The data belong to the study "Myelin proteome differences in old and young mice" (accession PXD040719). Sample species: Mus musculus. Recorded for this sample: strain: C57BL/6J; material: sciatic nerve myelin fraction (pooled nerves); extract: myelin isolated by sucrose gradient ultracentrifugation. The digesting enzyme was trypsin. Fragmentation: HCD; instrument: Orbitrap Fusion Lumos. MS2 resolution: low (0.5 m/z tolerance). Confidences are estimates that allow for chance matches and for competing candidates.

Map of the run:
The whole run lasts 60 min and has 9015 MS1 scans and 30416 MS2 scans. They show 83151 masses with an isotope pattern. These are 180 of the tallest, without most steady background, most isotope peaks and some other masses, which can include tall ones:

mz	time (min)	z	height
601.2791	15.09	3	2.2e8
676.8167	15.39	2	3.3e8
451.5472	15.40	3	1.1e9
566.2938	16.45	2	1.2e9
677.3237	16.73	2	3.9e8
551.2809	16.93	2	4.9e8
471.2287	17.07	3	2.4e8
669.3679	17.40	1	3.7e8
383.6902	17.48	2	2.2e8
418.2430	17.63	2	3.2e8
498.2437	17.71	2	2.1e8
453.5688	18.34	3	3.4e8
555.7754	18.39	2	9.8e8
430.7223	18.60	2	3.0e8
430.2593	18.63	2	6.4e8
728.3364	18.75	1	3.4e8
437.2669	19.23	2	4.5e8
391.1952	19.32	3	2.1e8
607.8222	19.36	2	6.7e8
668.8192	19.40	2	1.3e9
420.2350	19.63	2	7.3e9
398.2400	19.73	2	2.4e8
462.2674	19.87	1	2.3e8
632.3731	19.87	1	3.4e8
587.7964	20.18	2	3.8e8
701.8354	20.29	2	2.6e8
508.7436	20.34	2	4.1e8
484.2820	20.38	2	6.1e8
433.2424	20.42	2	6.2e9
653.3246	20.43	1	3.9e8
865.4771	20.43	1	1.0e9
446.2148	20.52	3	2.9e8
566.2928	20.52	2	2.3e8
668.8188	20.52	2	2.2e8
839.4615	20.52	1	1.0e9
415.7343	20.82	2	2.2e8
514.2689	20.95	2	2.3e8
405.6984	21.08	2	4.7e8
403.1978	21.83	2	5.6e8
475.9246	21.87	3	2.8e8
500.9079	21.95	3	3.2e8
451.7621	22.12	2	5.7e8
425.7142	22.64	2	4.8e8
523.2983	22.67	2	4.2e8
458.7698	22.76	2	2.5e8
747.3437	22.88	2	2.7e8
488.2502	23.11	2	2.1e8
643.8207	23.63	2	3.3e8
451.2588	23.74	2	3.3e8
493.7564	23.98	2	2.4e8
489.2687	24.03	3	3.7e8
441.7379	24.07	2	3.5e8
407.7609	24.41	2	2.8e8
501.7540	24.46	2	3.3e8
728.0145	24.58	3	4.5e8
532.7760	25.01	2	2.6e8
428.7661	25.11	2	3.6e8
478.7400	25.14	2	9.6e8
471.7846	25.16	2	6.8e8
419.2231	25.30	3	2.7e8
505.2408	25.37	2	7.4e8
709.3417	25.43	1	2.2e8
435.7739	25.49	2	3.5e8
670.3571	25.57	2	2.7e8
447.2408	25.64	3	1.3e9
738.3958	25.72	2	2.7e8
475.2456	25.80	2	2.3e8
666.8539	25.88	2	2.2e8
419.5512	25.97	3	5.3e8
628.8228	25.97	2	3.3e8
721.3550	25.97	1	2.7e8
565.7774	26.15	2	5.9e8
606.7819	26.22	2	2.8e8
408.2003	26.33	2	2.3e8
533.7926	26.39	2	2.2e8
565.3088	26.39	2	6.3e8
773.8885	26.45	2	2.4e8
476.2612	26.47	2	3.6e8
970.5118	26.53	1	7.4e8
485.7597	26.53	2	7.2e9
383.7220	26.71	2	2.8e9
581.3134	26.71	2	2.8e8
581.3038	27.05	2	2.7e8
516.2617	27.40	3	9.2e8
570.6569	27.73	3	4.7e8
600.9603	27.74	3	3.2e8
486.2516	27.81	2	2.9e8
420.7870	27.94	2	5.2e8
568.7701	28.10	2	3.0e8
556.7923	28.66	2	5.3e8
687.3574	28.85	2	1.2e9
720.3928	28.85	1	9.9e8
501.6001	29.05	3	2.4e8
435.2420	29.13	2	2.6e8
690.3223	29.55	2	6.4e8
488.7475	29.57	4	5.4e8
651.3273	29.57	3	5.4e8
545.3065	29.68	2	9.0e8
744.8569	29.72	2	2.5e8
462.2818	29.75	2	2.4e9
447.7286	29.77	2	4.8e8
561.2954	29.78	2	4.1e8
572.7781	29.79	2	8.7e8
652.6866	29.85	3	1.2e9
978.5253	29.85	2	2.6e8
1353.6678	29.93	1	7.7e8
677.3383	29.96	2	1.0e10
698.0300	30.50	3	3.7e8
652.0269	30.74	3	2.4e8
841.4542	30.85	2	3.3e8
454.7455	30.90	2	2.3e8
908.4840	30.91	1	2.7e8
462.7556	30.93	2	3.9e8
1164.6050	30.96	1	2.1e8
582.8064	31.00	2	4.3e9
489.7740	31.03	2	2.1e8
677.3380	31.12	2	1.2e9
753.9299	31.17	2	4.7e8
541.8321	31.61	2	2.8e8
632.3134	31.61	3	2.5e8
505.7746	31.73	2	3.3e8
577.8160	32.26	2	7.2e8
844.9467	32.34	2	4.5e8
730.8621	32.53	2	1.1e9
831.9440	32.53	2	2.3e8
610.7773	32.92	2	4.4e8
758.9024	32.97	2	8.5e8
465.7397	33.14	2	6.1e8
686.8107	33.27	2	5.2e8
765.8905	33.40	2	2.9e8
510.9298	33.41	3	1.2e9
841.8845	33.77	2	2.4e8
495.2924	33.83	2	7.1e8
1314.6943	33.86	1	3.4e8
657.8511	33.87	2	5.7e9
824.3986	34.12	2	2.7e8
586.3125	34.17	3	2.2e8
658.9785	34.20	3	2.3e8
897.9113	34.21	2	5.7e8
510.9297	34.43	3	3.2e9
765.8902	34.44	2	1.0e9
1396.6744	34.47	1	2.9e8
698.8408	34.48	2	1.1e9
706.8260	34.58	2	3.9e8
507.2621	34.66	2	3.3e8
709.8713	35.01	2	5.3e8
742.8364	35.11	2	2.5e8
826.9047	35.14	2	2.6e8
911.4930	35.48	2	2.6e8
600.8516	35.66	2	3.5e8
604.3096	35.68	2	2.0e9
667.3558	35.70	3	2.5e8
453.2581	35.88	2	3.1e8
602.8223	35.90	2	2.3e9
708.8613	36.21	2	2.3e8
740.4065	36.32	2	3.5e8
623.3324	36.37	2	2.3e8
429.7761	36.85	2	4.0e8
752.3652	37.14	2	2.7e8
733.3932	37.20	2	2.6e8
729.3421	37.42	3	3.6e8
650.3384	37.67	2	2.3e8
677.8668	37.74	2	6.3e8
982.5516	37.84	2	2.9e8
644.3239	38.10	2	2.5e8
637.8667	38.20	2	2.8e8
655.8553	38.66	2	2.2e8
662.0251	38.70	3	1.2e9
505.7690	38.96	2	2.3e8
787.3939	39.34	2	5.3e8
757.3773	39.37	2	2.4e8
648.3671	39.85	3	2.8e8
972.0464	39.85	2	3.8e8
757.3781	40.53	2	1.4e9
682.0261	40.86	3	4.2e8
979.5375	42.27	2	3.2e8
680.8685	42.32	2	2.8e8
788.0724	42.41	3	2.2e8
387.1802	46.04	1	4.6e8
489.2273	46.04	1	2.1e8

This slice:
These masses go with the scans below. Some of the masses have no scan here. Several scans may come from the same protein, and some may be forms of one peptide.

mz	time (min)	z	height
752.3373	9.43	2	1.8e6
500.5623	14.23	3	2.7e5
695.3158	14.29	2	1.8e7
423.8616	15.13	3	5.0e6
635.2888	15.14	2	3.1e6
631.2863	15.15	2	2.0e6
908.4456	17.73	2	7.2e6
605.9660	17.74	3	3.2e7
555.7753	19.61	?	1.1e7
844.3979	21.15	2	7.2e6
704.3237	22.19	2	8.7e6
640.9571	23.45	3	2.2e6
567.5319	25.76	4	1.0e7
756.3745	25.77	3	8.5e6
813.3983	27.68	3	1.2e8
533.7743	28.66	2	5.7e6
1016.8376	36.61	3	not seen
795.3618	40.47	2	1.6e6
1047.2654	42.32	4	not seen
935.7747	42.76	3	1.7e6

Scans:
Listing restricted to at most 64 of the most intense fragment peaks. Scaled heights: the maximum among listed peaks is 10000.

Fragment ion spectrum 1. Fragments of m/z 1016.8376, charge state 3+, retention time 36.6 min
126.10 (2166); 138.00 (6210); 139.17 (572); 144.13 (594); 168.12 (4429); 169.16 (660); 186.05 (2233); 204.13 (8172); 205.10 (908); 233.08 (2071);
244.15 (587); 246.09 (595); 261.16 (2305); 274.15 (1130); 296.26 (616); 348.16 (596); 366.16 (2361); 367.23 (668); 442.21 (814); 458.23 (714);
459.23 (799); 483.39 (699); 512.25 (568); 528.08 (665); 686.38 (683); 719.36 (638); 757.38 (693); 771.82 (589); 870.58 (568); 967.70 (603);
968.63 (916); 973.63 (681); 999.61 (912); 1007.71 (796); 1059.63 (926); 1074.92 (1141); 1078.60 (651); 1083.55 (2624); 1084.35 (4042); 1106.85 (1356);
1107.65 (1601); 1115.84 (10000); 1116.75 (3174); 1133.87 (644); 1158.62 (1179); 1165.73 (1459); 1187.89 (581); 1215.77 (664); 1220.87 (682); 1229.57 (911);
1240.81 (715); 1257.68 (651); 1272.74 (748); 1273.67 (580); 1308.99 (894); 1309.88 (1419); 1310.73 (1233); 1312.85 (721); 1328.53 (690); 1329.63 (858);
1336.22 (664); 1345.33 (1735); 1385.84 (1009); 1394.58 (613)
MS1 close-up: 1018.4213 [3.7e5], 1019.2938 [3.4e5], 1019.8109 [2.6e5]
Candidate: IFVGSSQVPVVFEN[+0.9840]TDLHSYVVM[+15.9949]NHGR (0.60); or none of these (0.40)
Identified fragments:
233.08,a2
261.16,b2
483.39,y4
686.38,b13-18^2+
719.36,b7
968.63,y16^2+
1078.60,y9
1115.84,y19^2+
1165.73,y20^2+
1229.57,y21^2+
1328.53,y11
1336.22,y24-18^2+
1345.33,y24^2+
1385.84,y25-18^2+
1394.58,y25^2+

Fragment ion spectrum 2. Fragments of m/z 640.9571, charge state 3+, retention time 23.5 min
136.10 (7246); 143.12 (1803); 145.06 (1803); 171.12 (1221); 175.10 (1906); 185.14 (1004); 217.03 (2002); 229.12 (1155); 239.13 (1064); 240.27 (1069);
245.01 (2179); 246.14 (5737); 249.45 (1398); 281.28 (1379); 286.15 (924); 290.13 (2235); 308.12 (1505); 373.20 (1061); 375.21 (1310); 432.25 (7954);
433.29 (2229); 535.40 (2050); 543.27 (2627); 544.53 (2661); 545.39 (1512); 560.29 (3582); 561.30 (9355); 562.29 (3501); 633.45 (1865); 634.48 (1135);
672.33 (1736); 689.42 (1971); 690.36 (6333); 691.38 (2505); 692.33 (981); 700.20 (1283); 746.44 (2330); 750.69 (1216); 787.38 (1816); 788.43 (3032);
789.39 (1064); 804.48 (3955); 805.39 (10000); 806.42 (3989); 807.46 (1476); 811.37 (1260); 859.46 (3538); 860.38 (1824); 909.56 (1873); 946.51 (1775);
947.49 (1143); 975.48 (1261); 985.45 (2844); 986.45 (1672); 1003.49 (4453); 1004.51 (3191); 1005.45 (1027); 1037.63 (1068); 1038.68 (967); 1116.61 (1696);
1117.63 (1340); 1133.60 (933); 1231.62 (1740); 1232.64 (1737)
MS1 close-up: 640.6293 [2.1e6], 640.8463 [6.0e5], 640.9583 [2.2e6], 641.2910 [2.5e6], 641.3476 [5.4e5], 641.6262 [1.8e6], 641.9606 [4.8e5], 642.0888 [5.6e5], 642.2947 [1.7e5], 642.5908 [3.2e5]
Candidate: GSYLTHEASGLDEQ[+0.9840]GEAR (0.95)
Identified fragments:
136.10,Y immonium
145.06,b2
175.10,y1
229.12,y2-17
246.14,y2
281.28,y5^2+
290.13,b3-18
308.12,b3
375.21,y3
432.25,y4
433.29,y4 iso1
543.27,y5-18
561.30,y5
562.29,y5 iso1
690.36,y6
691.38,y6 iso1
787.38,y7-18
788.43,b7
789.39,b7 iso1
805.39,y7
806.42,y7 iso1
859.46,b8
860.38,b8 iso1
946.51,b9
947.49,b9 iso1
975.48,y9
985.45,b10-18
986.45,b10-18 iso1
1003.49,b10
1004.51,b10 iso1
1116.61,b11
1117.63,b11 iso1
1133.60,y11
1231.62,b12

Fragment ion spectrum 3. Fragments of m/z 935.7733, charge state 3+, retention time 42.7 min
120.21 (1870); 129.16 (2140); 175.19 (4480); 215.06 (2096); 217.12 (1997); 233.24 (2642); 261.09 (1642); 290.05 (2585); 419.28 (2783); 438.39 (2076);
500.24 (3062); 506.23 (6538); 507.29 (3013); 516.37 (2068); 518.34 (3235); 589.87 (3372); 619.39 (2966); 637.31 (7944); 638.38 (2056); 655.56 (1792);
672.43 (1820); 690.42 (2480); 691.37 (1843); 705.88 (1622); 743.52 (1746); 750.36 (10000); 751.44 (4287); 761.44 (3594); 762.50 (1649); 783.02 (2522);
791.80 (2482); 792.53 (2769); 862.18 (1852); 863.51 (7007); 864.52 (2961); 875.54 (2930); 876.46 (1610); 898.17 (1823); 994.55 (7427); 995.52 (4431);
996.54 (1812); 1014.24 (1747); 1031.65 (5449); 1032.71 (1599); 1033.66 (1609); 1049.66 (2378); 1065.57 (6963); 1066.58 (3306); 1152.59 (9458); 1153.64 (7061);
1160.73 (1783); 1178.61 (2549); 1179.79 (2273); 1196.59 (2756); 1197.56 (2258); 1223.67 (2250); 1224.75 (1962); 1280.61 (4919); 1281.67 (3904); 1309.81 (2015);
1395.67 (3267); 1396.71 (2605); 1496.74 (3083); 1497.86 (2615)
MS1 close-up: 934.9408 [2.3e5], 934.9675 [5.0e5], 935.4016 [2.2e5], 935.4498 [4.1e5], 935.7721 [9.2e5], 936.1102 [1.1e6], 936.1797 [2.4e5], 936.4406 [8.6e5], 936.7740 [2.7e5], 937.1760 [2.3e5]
Candidate: PYGTVTAANSSFLTDGASAMLIMSEDR (0.99)
Identified fragments:
120.21,F immonium
175.19,y1
233.24,a2
261.09,b2
419.28,y3 or b4
438.39,b9^2+
506.23,y4
507.29,y4 iso1
518.34,b5
619.39,b6
637.31,y5
638.38,y5 iso1
655.56,b13^2+
672.43,b7-18
690.42,b7
705.88,b14^2+
743.52,b8-18
750.36,y6
751.44,y6 iso1
761.44,b8
762.50,b8 iso1
783.02,b16-18^2+
791.80,b16^2+
862.18,b18-18^2+
863.51,y7
864.52,y7 iso1
875.54,b9
876.46,b9 iso1
994.55,y8
995.52,y8 iso1
1014.24,y19-18^2+
1049.66,b11 or y20-18^2+
1065.57,y9
1066.58,y9 iso1
1152.59,y10
1153.64,y10 iso1
1178.61,b12-18
1179.79,b12-18 iso1
1196.59,b12
1197.56,b12 iso1
1223.67,y11
1224.75,y11 iso1
1280.61,y12
1281.67,y12 iso1
1309.81,b13
1395.67,y13
1396.71,y13 iso1
1496.74,y14
1497.86,y14 iso1

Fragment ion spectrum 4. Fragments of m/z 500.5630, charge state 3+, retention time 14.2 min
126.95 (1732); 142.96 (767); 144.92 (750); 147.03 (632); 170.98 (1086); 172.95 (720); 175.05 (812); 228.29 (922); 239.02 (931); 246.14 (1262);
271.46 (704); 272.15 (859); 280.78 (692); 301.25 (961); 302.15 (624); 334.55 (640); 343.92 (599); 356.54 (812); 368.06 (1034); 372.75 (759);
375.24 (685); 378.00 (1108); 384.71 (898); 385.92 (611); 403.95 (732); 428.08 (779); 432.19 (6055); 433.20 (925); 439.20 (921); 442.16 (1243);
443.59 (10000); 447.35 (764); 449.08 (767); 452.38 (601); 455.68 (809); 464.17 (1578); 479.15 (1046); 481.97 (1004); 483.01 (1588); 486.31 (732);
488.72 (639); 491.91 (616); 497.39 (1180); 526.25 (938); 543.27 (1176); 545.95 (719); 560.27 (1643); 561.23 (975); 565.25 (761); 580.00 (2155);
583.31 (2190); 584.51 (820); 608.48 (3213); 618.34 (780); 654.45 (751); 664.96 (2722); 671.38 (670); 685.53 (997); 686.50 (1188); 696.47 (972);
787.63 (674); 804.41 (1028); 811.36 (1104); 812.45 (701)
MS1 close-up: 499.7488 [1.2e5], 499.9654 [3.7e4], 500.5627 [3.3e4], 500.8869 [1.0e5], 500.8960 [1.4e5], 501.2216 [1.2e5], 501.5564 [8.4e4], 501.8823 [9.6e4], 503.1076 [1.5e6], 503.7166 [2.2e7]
Against scan 2, the neutral mass is about 421.18 Da lighter. Shared peaks include scan 2's y1, y2, y3 and y4.
Candidate: THEASGLDEQGEAR (0.99)
Identified fragments:
175.05,y1
239.02,b2
246.14,y2
280.78,y5^2+
368.06,b3
375.24,y3
432.19,y4
433.20,y4 iso1
439.20,b4
526.25,b5
543.27,y5-17
560.27,y5
565.25,b6-18
583.31,b6
671.38,y6-18
696.47,b7
804.41,y7
811.36,b8
812.45,b8 iso1

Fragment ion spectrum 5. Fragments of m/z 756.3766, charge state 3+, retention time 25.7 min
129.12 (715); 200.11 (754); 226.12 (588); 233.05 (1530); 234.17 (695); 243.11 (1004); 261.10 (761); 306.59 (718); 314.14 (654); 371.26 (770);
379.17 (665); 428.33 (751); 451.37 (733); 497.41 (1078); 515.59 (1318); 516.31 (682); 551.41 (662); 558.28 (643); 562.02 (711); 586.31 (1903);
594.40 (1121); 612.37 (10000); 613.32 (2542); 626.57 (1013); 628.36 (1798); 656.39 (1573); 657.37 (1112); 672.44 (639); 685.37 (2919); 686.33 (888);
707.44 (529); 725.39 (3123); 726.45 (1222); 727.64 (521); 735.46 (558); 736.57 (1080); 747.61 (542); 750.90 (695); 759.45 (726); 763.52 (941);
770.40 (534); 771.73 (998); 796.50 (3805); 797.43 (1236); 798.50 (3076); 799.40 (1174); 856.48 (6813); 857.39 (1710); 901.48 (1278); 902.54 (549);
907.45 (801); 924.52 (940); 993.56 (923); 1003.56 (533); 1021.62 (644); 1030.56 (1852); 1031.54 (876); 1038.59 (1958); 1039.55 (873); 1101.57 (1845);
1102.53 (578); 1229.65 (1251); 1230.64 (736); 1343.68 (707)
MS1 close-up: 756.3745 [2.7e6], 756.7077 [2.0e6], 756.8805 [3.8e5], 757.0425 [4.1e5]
Candidate: KDDGGIVICEAQNQALPSGHSK (0.99)
Identified fragments:
129.12,y1-18
226.12,b2-18
371.26,y3
428.33,y4
451.37,b9^2+
551.41,b11^2+
586.31,b6
594.40,y6-18
612.37,y6
613.32,y6 iso1
672.44,b13^2+
685.37,b7
686.33,b7 iso1
707.44,y7-18
725.39,y7
726.45,y7 iso1
735.46,y14^2+
736.57,b14^2+
771.73,b15^2+
796.50,y8
797.43,y8 iso1
798.50,b8
799.40,b8 iso1
901.48,b9
902.54,b9 iso1
907.45,y9-17
924.52,y9
1003.56,y20-18^2+
1021.62,y10-17
1030.56,b10
1031.54,b10 iso1
1038.59,y10
1039.55,y10 iso1
1101.57,b11
1102.53,b11 iso1
1229.65,b12
1230.64,b12 iso1
1343.68,b13

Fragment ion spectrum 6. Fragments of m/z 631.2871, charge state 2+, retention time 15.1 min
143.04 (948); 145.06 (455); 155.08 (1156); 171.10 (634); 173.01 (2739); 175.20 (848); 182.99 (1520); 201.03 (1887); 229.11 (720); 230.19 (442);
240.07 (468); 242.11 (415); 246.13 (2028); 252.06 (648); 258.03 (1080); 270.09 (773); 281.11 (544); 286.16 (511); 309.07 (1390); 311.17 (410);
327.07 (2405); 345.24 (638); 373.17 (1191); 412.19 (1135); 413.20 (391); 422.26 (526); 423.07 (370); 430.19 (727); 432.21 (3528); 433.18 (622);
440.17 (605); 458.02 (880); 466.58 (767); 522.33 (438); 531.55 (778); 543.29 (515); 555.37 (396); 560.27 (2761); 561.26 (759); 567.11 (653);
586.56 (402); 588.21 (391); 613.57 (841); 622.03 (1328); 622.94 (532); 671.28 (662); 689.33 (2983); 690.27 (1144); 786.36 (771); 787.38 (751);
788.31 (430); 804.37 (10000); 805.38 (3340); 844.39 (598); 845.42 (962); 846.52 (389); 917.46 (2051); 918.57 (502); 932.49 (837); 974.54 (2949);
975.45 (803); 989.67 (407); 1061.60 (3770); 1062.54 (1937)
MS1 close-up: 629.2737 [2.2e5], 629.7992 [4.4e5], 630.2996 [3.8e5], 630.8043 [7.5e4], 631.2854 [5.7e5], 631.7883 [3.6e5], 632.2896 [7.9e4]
Against scan 4, this peptide measures about 238.11 Da lighter. Shared peaks include that scan's y1, y2, y4, y5 and y7. Moved by the same mass: scan 4's b4 to 201.03 (b2 here).
Candidate: EASGLDEQGEAR (0.99)
Identified fragments:
173.01,a2
175.20,y1
182.99,b2-18
201.03,b2
229.11,y2-17
246.13,y2
270.09,b3-18
327.07,b4-18
430.19,a5
432.21,y4
433.18,y4 iso1
440.17,b5-18
543.29,y5-17
555.37,b6-18
560.27,y5
561.26,y5 iso1
671.28,y6-18
689.33,y6
690.27,y6 iso1
786.36,y7-18
804.37,y7
805.38,y7 iso1
917.46,y8
918.57,y8 iso1
974.54,y9
975.45,y9 iso1
1061.60,y10
1062.54,y10 iso1

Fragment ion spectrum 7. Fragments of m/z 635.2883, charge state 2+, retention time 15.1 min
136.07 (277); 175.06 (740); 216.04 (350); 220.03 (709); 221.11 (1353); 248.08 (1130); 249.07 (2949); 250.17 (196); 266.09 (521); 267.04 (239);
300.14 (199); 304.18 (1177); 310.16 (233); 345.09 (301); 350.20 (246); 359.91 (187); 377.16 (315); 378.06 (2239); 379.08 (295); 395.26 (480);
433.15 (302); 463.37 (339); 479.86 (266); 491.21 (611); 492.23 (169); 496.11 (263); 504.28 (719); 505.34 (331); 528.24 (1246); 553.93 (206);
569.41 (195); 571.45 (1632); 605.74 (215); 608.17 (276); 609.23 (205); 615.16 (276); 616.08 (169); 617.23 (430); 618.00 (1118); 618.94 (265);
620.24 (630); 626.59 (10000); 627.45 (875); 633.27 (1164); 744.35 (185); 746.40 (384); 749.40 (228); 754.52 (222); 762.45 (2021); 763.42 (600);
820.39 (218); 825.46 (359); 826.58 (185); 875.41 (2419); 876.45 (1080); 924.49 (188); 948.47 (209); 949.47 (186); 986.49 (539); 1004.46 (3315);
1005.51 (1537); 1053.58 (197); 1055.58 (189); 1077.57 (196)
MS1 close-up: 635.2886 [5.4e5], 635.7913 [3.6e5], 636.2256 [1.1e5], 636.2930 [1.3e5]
Candidate: QHELEEAEER (0.99)
Identified fragments:
175.06,y1
248.08,b2-18
249.07,b2-17
266.09,b2
304.18,y2
377.16,b3-18
378.06,b3-17
379.08,b3-17 iso1
395.26,b3
433.15,y3
491.21,b4-17
492.23,b4-17 iso1
504.28,y4
505.34,y4 iso1
571.45,y9^2+
620.24,b5-17
626.59,p-18^2+
633.27,y5
744.35,y6-18
749.40,b6-17
762.45,y6
763.42,y6 iso1
820.39,b7-17
875.41,y7
876.45,y7 iso1
948.47,b8-18
986.49,y8-18
1004.46,y8
1005.51,y8 iso1

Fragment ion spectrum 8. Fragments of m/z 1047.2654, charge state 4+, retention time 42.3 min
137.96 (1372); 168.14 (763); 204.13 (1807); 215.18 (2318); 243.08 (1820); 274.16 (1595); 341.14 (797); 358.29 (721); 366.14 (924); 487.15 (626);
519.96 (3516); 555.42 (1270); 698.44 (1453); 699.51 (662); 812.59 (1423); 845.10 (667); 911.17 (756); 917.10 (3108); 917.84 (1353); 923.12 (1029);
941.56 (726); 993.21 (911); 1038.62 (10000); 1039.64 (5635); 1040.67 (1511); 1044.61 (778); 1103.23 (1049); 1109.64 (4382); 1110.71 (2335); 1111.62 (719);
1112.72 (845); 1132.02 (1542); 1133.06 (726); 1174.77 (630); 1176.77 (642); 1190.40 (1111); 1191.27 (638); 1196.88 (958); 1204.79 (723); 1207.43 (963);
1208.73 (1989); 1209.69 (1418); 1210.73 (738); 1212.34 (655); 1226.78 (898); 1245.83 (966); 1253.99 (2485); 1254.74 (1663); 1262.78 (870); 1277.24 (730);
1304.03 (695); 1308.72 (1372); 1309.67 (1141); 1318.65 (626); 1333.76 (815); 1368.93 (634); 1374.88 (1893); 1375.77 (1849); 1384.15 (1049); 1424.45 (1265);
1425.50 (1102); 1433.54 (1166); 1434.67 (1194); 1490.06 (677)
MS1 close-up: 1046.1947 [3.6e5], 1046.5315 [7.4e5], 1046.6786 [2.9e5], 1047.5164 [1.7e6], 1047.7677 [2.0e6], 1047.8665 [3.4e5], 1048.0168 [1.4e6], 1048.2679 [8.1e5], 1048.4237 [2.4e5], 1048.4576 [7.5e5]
Candidate: LEDEGGYFCQLYTEDTHHQIATLTVLVAPENPVVEVR (0.90)
Identified fragments:
215.18,a2
243.08,b2
274.16,y2
358.29,b3
487.15,b4
519.96,y9^2+
555.42,y10^2+
698.44,y6
699.51,y6 iso1
812.59,y7
923.12,b24^3+
941.56,y8
1038.62,y9
1039.64,y9 iso1
1109.64,y10
1110.71,y10 iso1
1208.73,y11
1209.69,y11 iso1
1212.34,y22^2+
1374.88,b24-18^2+
1433.54,b25^2+
1490.06,b26^2+

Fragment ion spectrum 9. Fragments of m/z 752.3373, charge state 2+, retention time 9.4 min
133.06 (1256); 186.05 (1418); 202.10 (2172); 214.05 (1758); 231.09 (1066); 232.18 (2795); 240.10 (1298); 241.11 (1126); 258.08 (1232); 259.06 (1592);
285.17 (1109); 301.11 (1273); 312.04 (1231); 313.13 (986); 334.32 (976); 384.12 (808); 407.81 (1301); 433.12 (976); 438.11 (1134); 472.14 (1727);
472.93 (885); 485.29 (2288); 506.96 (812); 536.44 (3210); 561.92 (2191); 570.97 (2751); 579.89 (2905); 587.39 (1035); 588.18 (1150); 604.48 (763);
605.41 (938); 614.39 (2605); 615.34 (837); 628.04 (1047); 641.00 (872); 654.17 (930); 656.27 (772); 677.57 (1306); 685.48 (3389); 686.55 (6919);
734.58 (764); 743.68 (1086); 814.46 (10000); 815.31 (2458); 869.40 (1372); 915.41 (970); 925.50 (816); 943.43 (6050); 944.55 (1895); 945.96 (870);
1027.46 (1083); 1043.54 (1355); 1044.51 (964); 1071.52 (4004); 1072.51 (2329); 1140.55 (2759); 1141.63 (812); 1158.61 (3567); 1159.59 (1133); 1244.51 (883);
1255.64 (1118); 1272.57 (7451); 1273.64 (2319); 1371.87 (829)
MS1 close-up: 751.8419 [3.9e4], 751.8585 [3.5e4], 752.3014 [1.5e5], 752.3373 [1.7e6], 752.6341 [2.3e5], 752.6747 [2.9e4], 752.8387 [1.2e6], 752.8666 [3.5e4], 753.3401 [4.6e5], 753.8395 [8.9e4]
Candidate: RQAEEAEEQSNVN (0.99)
Identified fragments:
133.06,y1
232.18,y2
285.17,b2
407.81,b7^2+
433.12,y4
485.29,b4
536.44,b9^2+
579.89,b10^2+
614.39,b5
615.34,b5 iso1
685.48,b6
686.55,b12^2+
814.46,b7
815.31,b7 iso1
925.50,b8-18
943.43,b8
944.55,b8 iso1
1043.54,a9
1071.52,b9
1072.51,b9 iso1
1140.55,b10-18
1141.63,b10-18 iso1
1158.61,b10
1159.59,b10 iso1
1255.64,b11-17
1272.57,b11
1273.64,b11 iso1

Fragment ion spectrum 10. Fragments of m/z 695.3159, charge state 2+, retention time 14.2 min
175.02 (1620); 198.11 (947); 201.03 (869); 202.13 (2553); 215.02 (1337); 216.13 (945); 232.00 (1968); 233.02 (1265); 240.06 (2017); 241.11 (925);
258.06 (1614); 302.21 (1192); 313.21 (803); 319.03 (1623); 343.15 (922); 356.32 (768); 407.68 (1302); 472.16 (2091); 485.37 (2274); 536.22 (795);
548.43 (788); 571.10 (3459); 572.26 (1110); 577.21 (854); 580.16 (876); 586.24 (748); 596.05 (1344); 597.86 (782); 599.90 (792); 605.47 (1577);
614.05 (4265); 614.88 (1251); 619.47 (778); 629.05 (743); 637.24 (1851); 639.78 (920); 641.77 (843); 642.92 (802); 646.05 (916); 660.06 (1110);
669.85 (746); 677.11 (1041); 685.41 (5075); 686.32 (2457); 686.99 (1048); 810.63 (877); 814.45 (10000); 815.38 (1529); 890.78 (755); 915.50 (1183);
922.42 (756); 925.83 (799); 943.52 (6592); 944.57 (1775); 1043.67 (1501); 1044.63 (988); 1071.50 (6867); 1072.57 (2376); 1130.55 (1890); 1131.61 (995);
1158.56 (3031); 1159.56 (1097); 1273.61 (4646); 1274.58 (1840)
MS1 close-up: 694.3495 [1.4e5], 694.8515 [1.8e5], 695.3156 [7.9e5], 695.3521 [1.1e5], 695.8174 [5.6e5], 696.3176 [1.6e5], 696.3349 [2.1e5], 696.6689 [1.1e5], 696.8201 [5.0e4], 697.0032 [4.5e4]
Relative to scan 9, the neutral mass is about 114.04 Da lighter. The peaks in common include scan 9's b4, b5, b6, b7, b8, b9, b9^2+ and b10. Shifted by that mass: scan 9's y4 to 319.03 (y3 here).
Candidate: RQAEEAEEQSNV (0.99)
Identified fragments:
232.00,y2
302.21,y3-17
319.03,y3
356.32,b3
485.37,b4
536.22,b9^2+
586.24,a5
614.05,b5
614.88,b5 iso1
685.41,b6
814.45,b7
815.38,b7 iso1
943.52,b8
944.57,b8 iso1
1071.50,b9
1072.57,b9 iso1
1158.56,b10
1159.56,b10 iso1

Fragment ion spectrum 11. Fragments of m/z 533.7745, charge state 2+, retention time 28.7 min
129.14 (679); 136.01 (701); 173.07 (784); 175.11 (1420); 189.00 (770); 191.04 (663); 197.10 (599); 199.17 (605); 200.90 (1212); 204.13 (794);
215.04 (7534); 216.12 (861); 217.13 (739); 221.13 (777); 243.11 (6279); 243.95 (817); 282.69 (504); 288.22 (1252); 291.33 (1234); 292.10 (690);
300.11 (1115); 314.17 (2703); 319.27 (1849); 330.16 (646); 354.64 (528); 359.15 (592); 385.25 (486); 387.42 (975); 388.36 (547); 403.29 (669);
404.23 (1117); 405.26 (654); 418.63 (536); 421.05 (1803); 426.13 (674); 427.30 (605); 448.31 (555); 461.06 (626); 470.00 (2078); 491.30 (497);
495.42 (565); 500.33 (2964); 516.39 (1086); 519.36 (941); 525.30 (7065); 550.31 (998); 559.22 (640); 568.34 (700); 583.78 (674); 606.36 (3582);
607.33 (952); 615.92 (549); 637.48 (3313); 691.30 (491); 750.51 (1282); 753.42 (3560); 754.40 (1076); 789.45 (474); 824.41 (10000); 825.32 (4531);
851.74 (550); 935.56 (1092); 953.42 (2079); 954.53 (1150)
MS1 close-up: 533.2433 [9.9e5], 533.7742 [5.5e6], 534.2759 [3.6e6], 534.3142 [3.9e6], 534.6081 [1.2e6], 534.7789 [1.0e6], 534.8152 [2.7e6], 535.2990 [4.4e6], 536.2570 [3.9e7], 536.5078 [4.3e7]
Candidate: LEAFSDLSGK (0.99)
Identified fragments:
129.14,y1-18
204.13,y2
215.04,a2
243.11,b2
291.33,y3
314.17,b3
404.23,y4
519.36,y5
606.36,y6
607.33,y6 iso1
753.42,y7
754.40,y7 iso1
824.41,y8
825.32,y8 iso1
953.42,y9
954.53,y9 iso1

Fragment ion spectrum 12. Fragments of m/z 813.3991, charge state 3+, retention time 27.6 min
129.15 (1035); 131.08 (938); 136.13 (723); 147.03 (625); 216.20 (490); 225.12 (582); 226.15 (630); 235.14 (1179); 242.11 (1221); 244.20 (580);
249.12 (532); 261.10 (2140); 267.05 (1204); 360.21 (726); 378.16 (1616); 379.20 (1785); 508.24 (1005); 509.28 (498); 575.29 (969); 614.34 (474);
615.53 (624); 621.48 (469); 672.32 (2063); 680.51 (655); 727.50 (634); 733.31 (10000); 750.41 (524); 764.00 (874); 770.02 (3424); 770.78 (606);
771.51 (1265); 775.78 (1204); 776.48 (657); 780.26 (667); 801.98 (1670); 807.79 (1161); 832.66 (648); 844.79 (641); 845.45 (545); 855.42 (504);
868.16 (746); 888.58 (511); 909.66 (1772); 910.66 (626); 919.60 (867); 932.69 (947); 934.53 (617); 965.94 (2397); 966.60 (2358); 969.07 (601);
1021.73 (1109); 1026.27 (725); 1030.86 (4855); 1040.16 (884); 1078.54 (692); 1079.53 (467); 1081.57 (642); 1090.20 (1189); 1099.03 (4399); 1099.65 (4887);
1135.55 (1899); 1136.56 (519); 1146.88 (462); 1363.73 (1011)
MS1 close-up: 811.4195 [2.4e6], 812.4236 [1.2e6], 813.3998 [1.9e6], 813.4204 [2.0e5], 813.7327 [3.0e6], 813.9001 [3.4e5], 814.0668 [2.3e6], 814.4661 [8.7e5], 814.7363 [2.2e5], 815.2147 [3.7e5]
Candidate: IQHELEEAEERADIAESQVNK (0.50); or LQHELEEAEERADIAESQVNK (0.50)
Identified fragments, taking the likeliest candidate:
129.15,y1-18
131.08,y2^2+
147.03,y1
225.12,b2-17
242.11,b2
244.20,y2-17
261.10,y2
360.21,y3
379.20,b3
508.24,b4
575.29,y5
680.51,y12^2+
733.31,y19^3+ or b6-17
750.41,b6
770.02,y20-18^3+ or y20-17^3+
771.51,y14-18^2+
775.78,b13^2+ or y20^3+
780.26,y14^2+
832.66,b14^2+
844.79,y15^2+
868.16,b15^2+
888.58,y8
909.66,y16^2+
932.69,b16^2+
965.94,y17^2+
1030.86,y18^2+
1040.16,b18^2+
1079.53,b9
1099.03,y19^2+

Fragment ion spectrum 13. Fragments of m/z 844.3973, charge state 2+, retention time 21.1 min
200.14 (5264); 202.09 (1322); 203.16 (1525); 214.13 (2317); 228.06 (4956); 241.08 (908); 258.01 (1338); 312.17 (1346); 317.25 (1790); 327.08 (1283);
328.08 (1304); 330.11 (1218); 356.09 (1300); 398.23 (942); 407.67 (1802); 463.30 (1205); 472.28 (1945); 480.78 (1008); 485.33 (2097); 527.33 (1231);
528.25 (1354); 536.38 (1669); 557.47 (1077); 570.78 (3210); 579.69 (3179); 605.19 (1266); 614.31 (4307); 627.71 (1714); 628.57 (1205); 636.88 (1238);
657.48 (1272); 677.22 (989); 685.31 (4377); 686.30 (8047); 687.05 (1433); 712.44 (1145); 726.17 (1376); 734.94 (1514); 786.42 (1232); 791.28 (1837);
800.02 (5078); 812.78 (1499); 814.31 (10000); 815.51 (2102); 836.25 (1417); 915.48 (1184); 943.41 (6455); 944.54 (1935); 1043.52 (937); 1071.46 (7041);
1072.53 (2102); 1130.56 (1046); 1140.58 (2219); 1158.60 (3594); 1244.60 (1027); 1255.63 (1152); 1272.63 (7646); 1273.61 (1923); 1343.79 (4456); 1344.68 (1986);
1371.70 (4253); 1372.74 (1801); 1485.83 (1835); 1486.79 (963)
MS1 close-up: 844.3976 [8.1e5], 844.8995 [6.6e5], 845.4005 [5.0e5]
Relative to scan 9, the neutral mass is about 184.12 Da heavier. Shared peaks include that scan's b7, b8, b9, b9^2+, b10, b10^2+, b11 and b12^2+. Shifted by that mass: that scan's y1 to 317.25 (y3 here).
Candidate: RQAEEAEEQSNVNLA (0.99)
Identified fragments:
203.16,y2
317.25,y3
328.08,a3
356.09,b3
398.23,y4-18
472.28,b8^2+
485.33,b4
536.38,b9^2+
579.69,b10^2+
614.31,b5
636.88,b11^2+
657.48,a6
685.31,b6
686.30,b12^2+
786.42,a7
800.02,b14^2+
814.31,b7
943.41,b8
944.54,b8 iso1
1043.52,a9
1071.46,b9
1072.53,b9 iso1
1130.56,a10
1140.58,b10-18
1158.60,b10
1244.60,a11
1255.63,b11-17
1272.63,b11
1273.61,b11 iso1
1371.70,b12
1372.74,b12 iso1
1485.83,b13
1486.79,b13 iso1

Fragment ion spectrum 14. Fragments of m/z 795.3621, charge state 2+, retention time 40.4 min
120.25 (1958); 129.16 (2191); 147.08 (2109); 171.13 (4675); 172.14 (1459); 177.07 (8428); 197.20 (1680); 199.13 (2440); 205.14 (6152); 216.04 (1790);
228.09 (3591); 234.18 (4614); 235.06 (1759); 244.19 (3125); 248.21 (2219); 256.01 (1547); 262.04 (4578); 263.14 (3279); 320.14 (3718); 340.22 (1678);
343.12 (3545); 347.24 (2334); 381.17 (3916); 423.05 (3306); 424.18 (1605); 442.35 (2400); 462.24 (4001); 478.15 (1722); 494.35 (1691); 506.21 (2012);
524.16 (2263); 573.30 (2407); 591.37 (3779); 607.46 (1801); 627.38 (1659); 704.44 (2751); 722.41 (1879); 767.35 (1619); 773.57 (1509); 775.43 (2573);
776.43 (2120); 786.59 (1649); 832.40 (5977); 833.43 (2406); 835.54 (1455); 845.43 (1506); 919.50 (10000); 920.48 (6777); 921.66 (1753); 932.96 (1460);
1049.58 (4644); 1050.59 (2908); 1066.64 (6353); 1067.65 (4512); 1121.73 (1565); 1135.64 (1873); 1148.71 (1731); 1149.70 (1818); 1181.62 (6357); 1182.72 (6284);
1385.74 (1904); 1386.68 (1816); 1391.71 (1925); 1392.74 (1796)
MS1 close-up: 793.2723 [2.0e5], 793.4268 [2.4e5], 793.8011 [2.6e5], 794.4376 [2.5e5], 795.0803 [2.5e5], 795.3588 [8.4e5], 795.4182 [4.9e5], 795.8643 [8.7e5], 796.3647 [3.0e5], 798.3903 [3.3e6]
Candidate: TCGFDFSGALEDISK (0.99)
Identified fragments:
120.25,F immonium
129.16,y1-18
147.08,y1
177.07,a2
205.14,b2
234.18,y2
244.19,b3-18
262.04,b3
347.24,y3
381.17,a4
462.24,y4
506.21,b5-18
524.16,b5
573.30,y5-18
591.37,y5
704.44,y6
775.43,y7
786.59,p-18^2+
832.40,y8
833.43,y8 iso1
919.50,y9
920.48,y9 iso1
1049.58,y10-17
1050.59,y10-17 iso1
1066.64,y10
1067.65,y10 iso1
1181.62,y11
1385.74,y13
1386.68,y13 iso1

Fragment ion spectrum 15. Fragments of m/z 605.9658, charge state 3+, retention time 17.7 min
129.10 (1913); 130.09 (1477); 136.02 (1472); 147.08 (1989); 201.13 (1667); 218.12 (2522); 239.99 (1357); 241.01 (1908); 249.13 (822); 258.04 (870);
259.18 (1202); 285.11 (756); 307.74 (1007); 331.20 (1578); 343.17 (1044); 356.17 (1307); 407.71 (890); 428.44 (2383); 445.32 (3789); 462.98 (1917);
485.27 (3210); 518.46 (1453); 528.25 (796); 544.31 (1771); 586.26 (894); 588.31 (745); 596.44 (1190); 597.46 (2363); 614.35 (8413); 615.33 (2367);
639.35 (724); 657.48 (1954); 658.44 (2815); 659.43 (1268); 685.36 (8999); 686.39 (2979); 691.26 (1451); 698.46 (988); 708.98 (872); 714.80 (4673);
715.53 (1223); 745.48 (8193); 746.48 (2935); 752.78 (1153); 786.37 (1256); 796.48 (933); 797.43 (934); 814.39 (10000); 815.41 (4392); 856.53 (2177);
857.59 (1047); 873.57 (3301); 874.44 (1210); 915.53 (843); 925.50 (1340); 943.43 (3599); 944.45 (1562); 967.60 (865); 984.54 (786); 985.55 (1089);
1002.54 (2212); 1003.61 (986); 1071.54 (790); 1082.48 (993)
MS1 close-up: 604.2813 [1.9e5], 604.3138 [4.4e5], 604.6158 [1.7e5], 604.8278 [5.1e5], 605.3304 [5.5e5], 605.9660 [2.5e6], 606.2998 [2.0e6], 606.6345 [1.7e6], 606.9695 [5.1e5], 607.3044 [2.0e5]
Relative to scan 13, this peptide measures about 128.10 Da heavier. Recurring here: that scan's b3, b4, b5, b6, b7, b8 and b9. Shifted by that mass: scan 13's y2 to 331.20 (y3 here), y3 to 445.32 (y4 here).
Candidate: RQAEEAEEQSNVNLAK (0.99)
Identified fragments:
129.10,a1 or y1-18
147.08,y1
201.13,y2-17
218.12,y2
285.11,b2
307.74,b5^2+
331.20,y3
343.17,b6^2+
356.17,b3
407.71,b7^2+
445.32,y4
485.27,b4
544.31,y5
614.35,b5
615.33,b5 iso1
658.44,y6
659.43,y6 iso1
685.36,b6
745.48,y7
746.48,y7 iso1
786.37,a7
796.48,b7-18
814.39,b7
815.41,b7 iso1
873.57,y8
874.44,y8 iso1
943.43,b8
944.45,b8 iso1
984.54,y9-18
985.55,y9-17
1002.54,y9
1003.61,y9 iso1
1071.54,b9

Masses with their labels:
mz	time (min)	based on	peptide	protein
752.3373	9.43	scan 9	RQAEEAEEQSNVN	Myh4 (or a close relative)
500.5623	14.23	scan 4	THEASGLDEQGEAR	Cadm4
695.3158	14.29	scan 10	RQAEEAEEQSNV	Myh4 (or a close relative)
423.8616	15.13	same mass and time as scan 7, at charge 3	QHELEEAEER	Myh4 (or a close relative)
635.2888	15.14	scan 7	QHELEEAEER	Myh4 (or a close relative)
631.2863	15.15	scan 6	EASGLDEQGEAR	Cadm4
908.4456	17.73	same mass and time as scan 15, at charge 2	RQAEEAEEQSNVNLAK	Myh4 (or a close relative)
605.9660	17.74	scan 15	RQAEEAEEQSNVNLAK	Myh4 (or a close relative)
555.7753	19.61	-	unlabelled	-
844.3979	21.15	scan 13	RQAEEAEEQSNVNLA	Myh4 (or a close relative)
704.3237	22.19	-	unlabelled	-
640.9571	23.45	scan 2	GSYLTHEASGLDEQ[+0.9840]GEAR	Cadm4
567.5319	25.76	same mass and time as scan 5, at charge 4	KDDGGIVICEAQNQALPSGHSK	Cadm4
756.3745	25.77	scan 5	KDDGGIVICEAQNQALPSGHSK	Cadm4
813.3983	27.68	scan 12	IQHELEEAEERADIAESQVNK (I or L uncertain)	Myh4 (or a close relative)
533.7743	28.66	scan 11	LEAFSDLSGK	Drp2
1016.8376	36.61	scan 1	IFVGSSQVPVVFEN[+0.9840]TDLHSYVVM[+15.9949]NHGR (uncertain)	Nid1, if the peptide is right
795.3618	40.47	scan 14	TCGFDFSGALEDISK	Got2
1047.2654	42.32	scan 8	LEDEGGYFCQLYTEDTHHQIATLTVLVAPENPVVEVR	Cadm4
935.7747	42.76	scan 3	PYGTVTAANSSFLTDGASAMLIMSEDR	Hadhb

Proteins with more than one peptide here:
- Scans 2, 4, 5, 6 and 8: 5 peptides of Cell adhesion molecule 4 (Cadm4, Q8R464). These scans cover residues 96-132, 191-212 and 353-370 of its 388 residues.
- Scans 7, 9, 10, 12, 13 and 15: 6 peptides of Myosin-4 (Myh4, Q5SX39). These scans cover residues 1884-1899 and 1903-1923 of its 1939 residues. Each could also come from a close relative.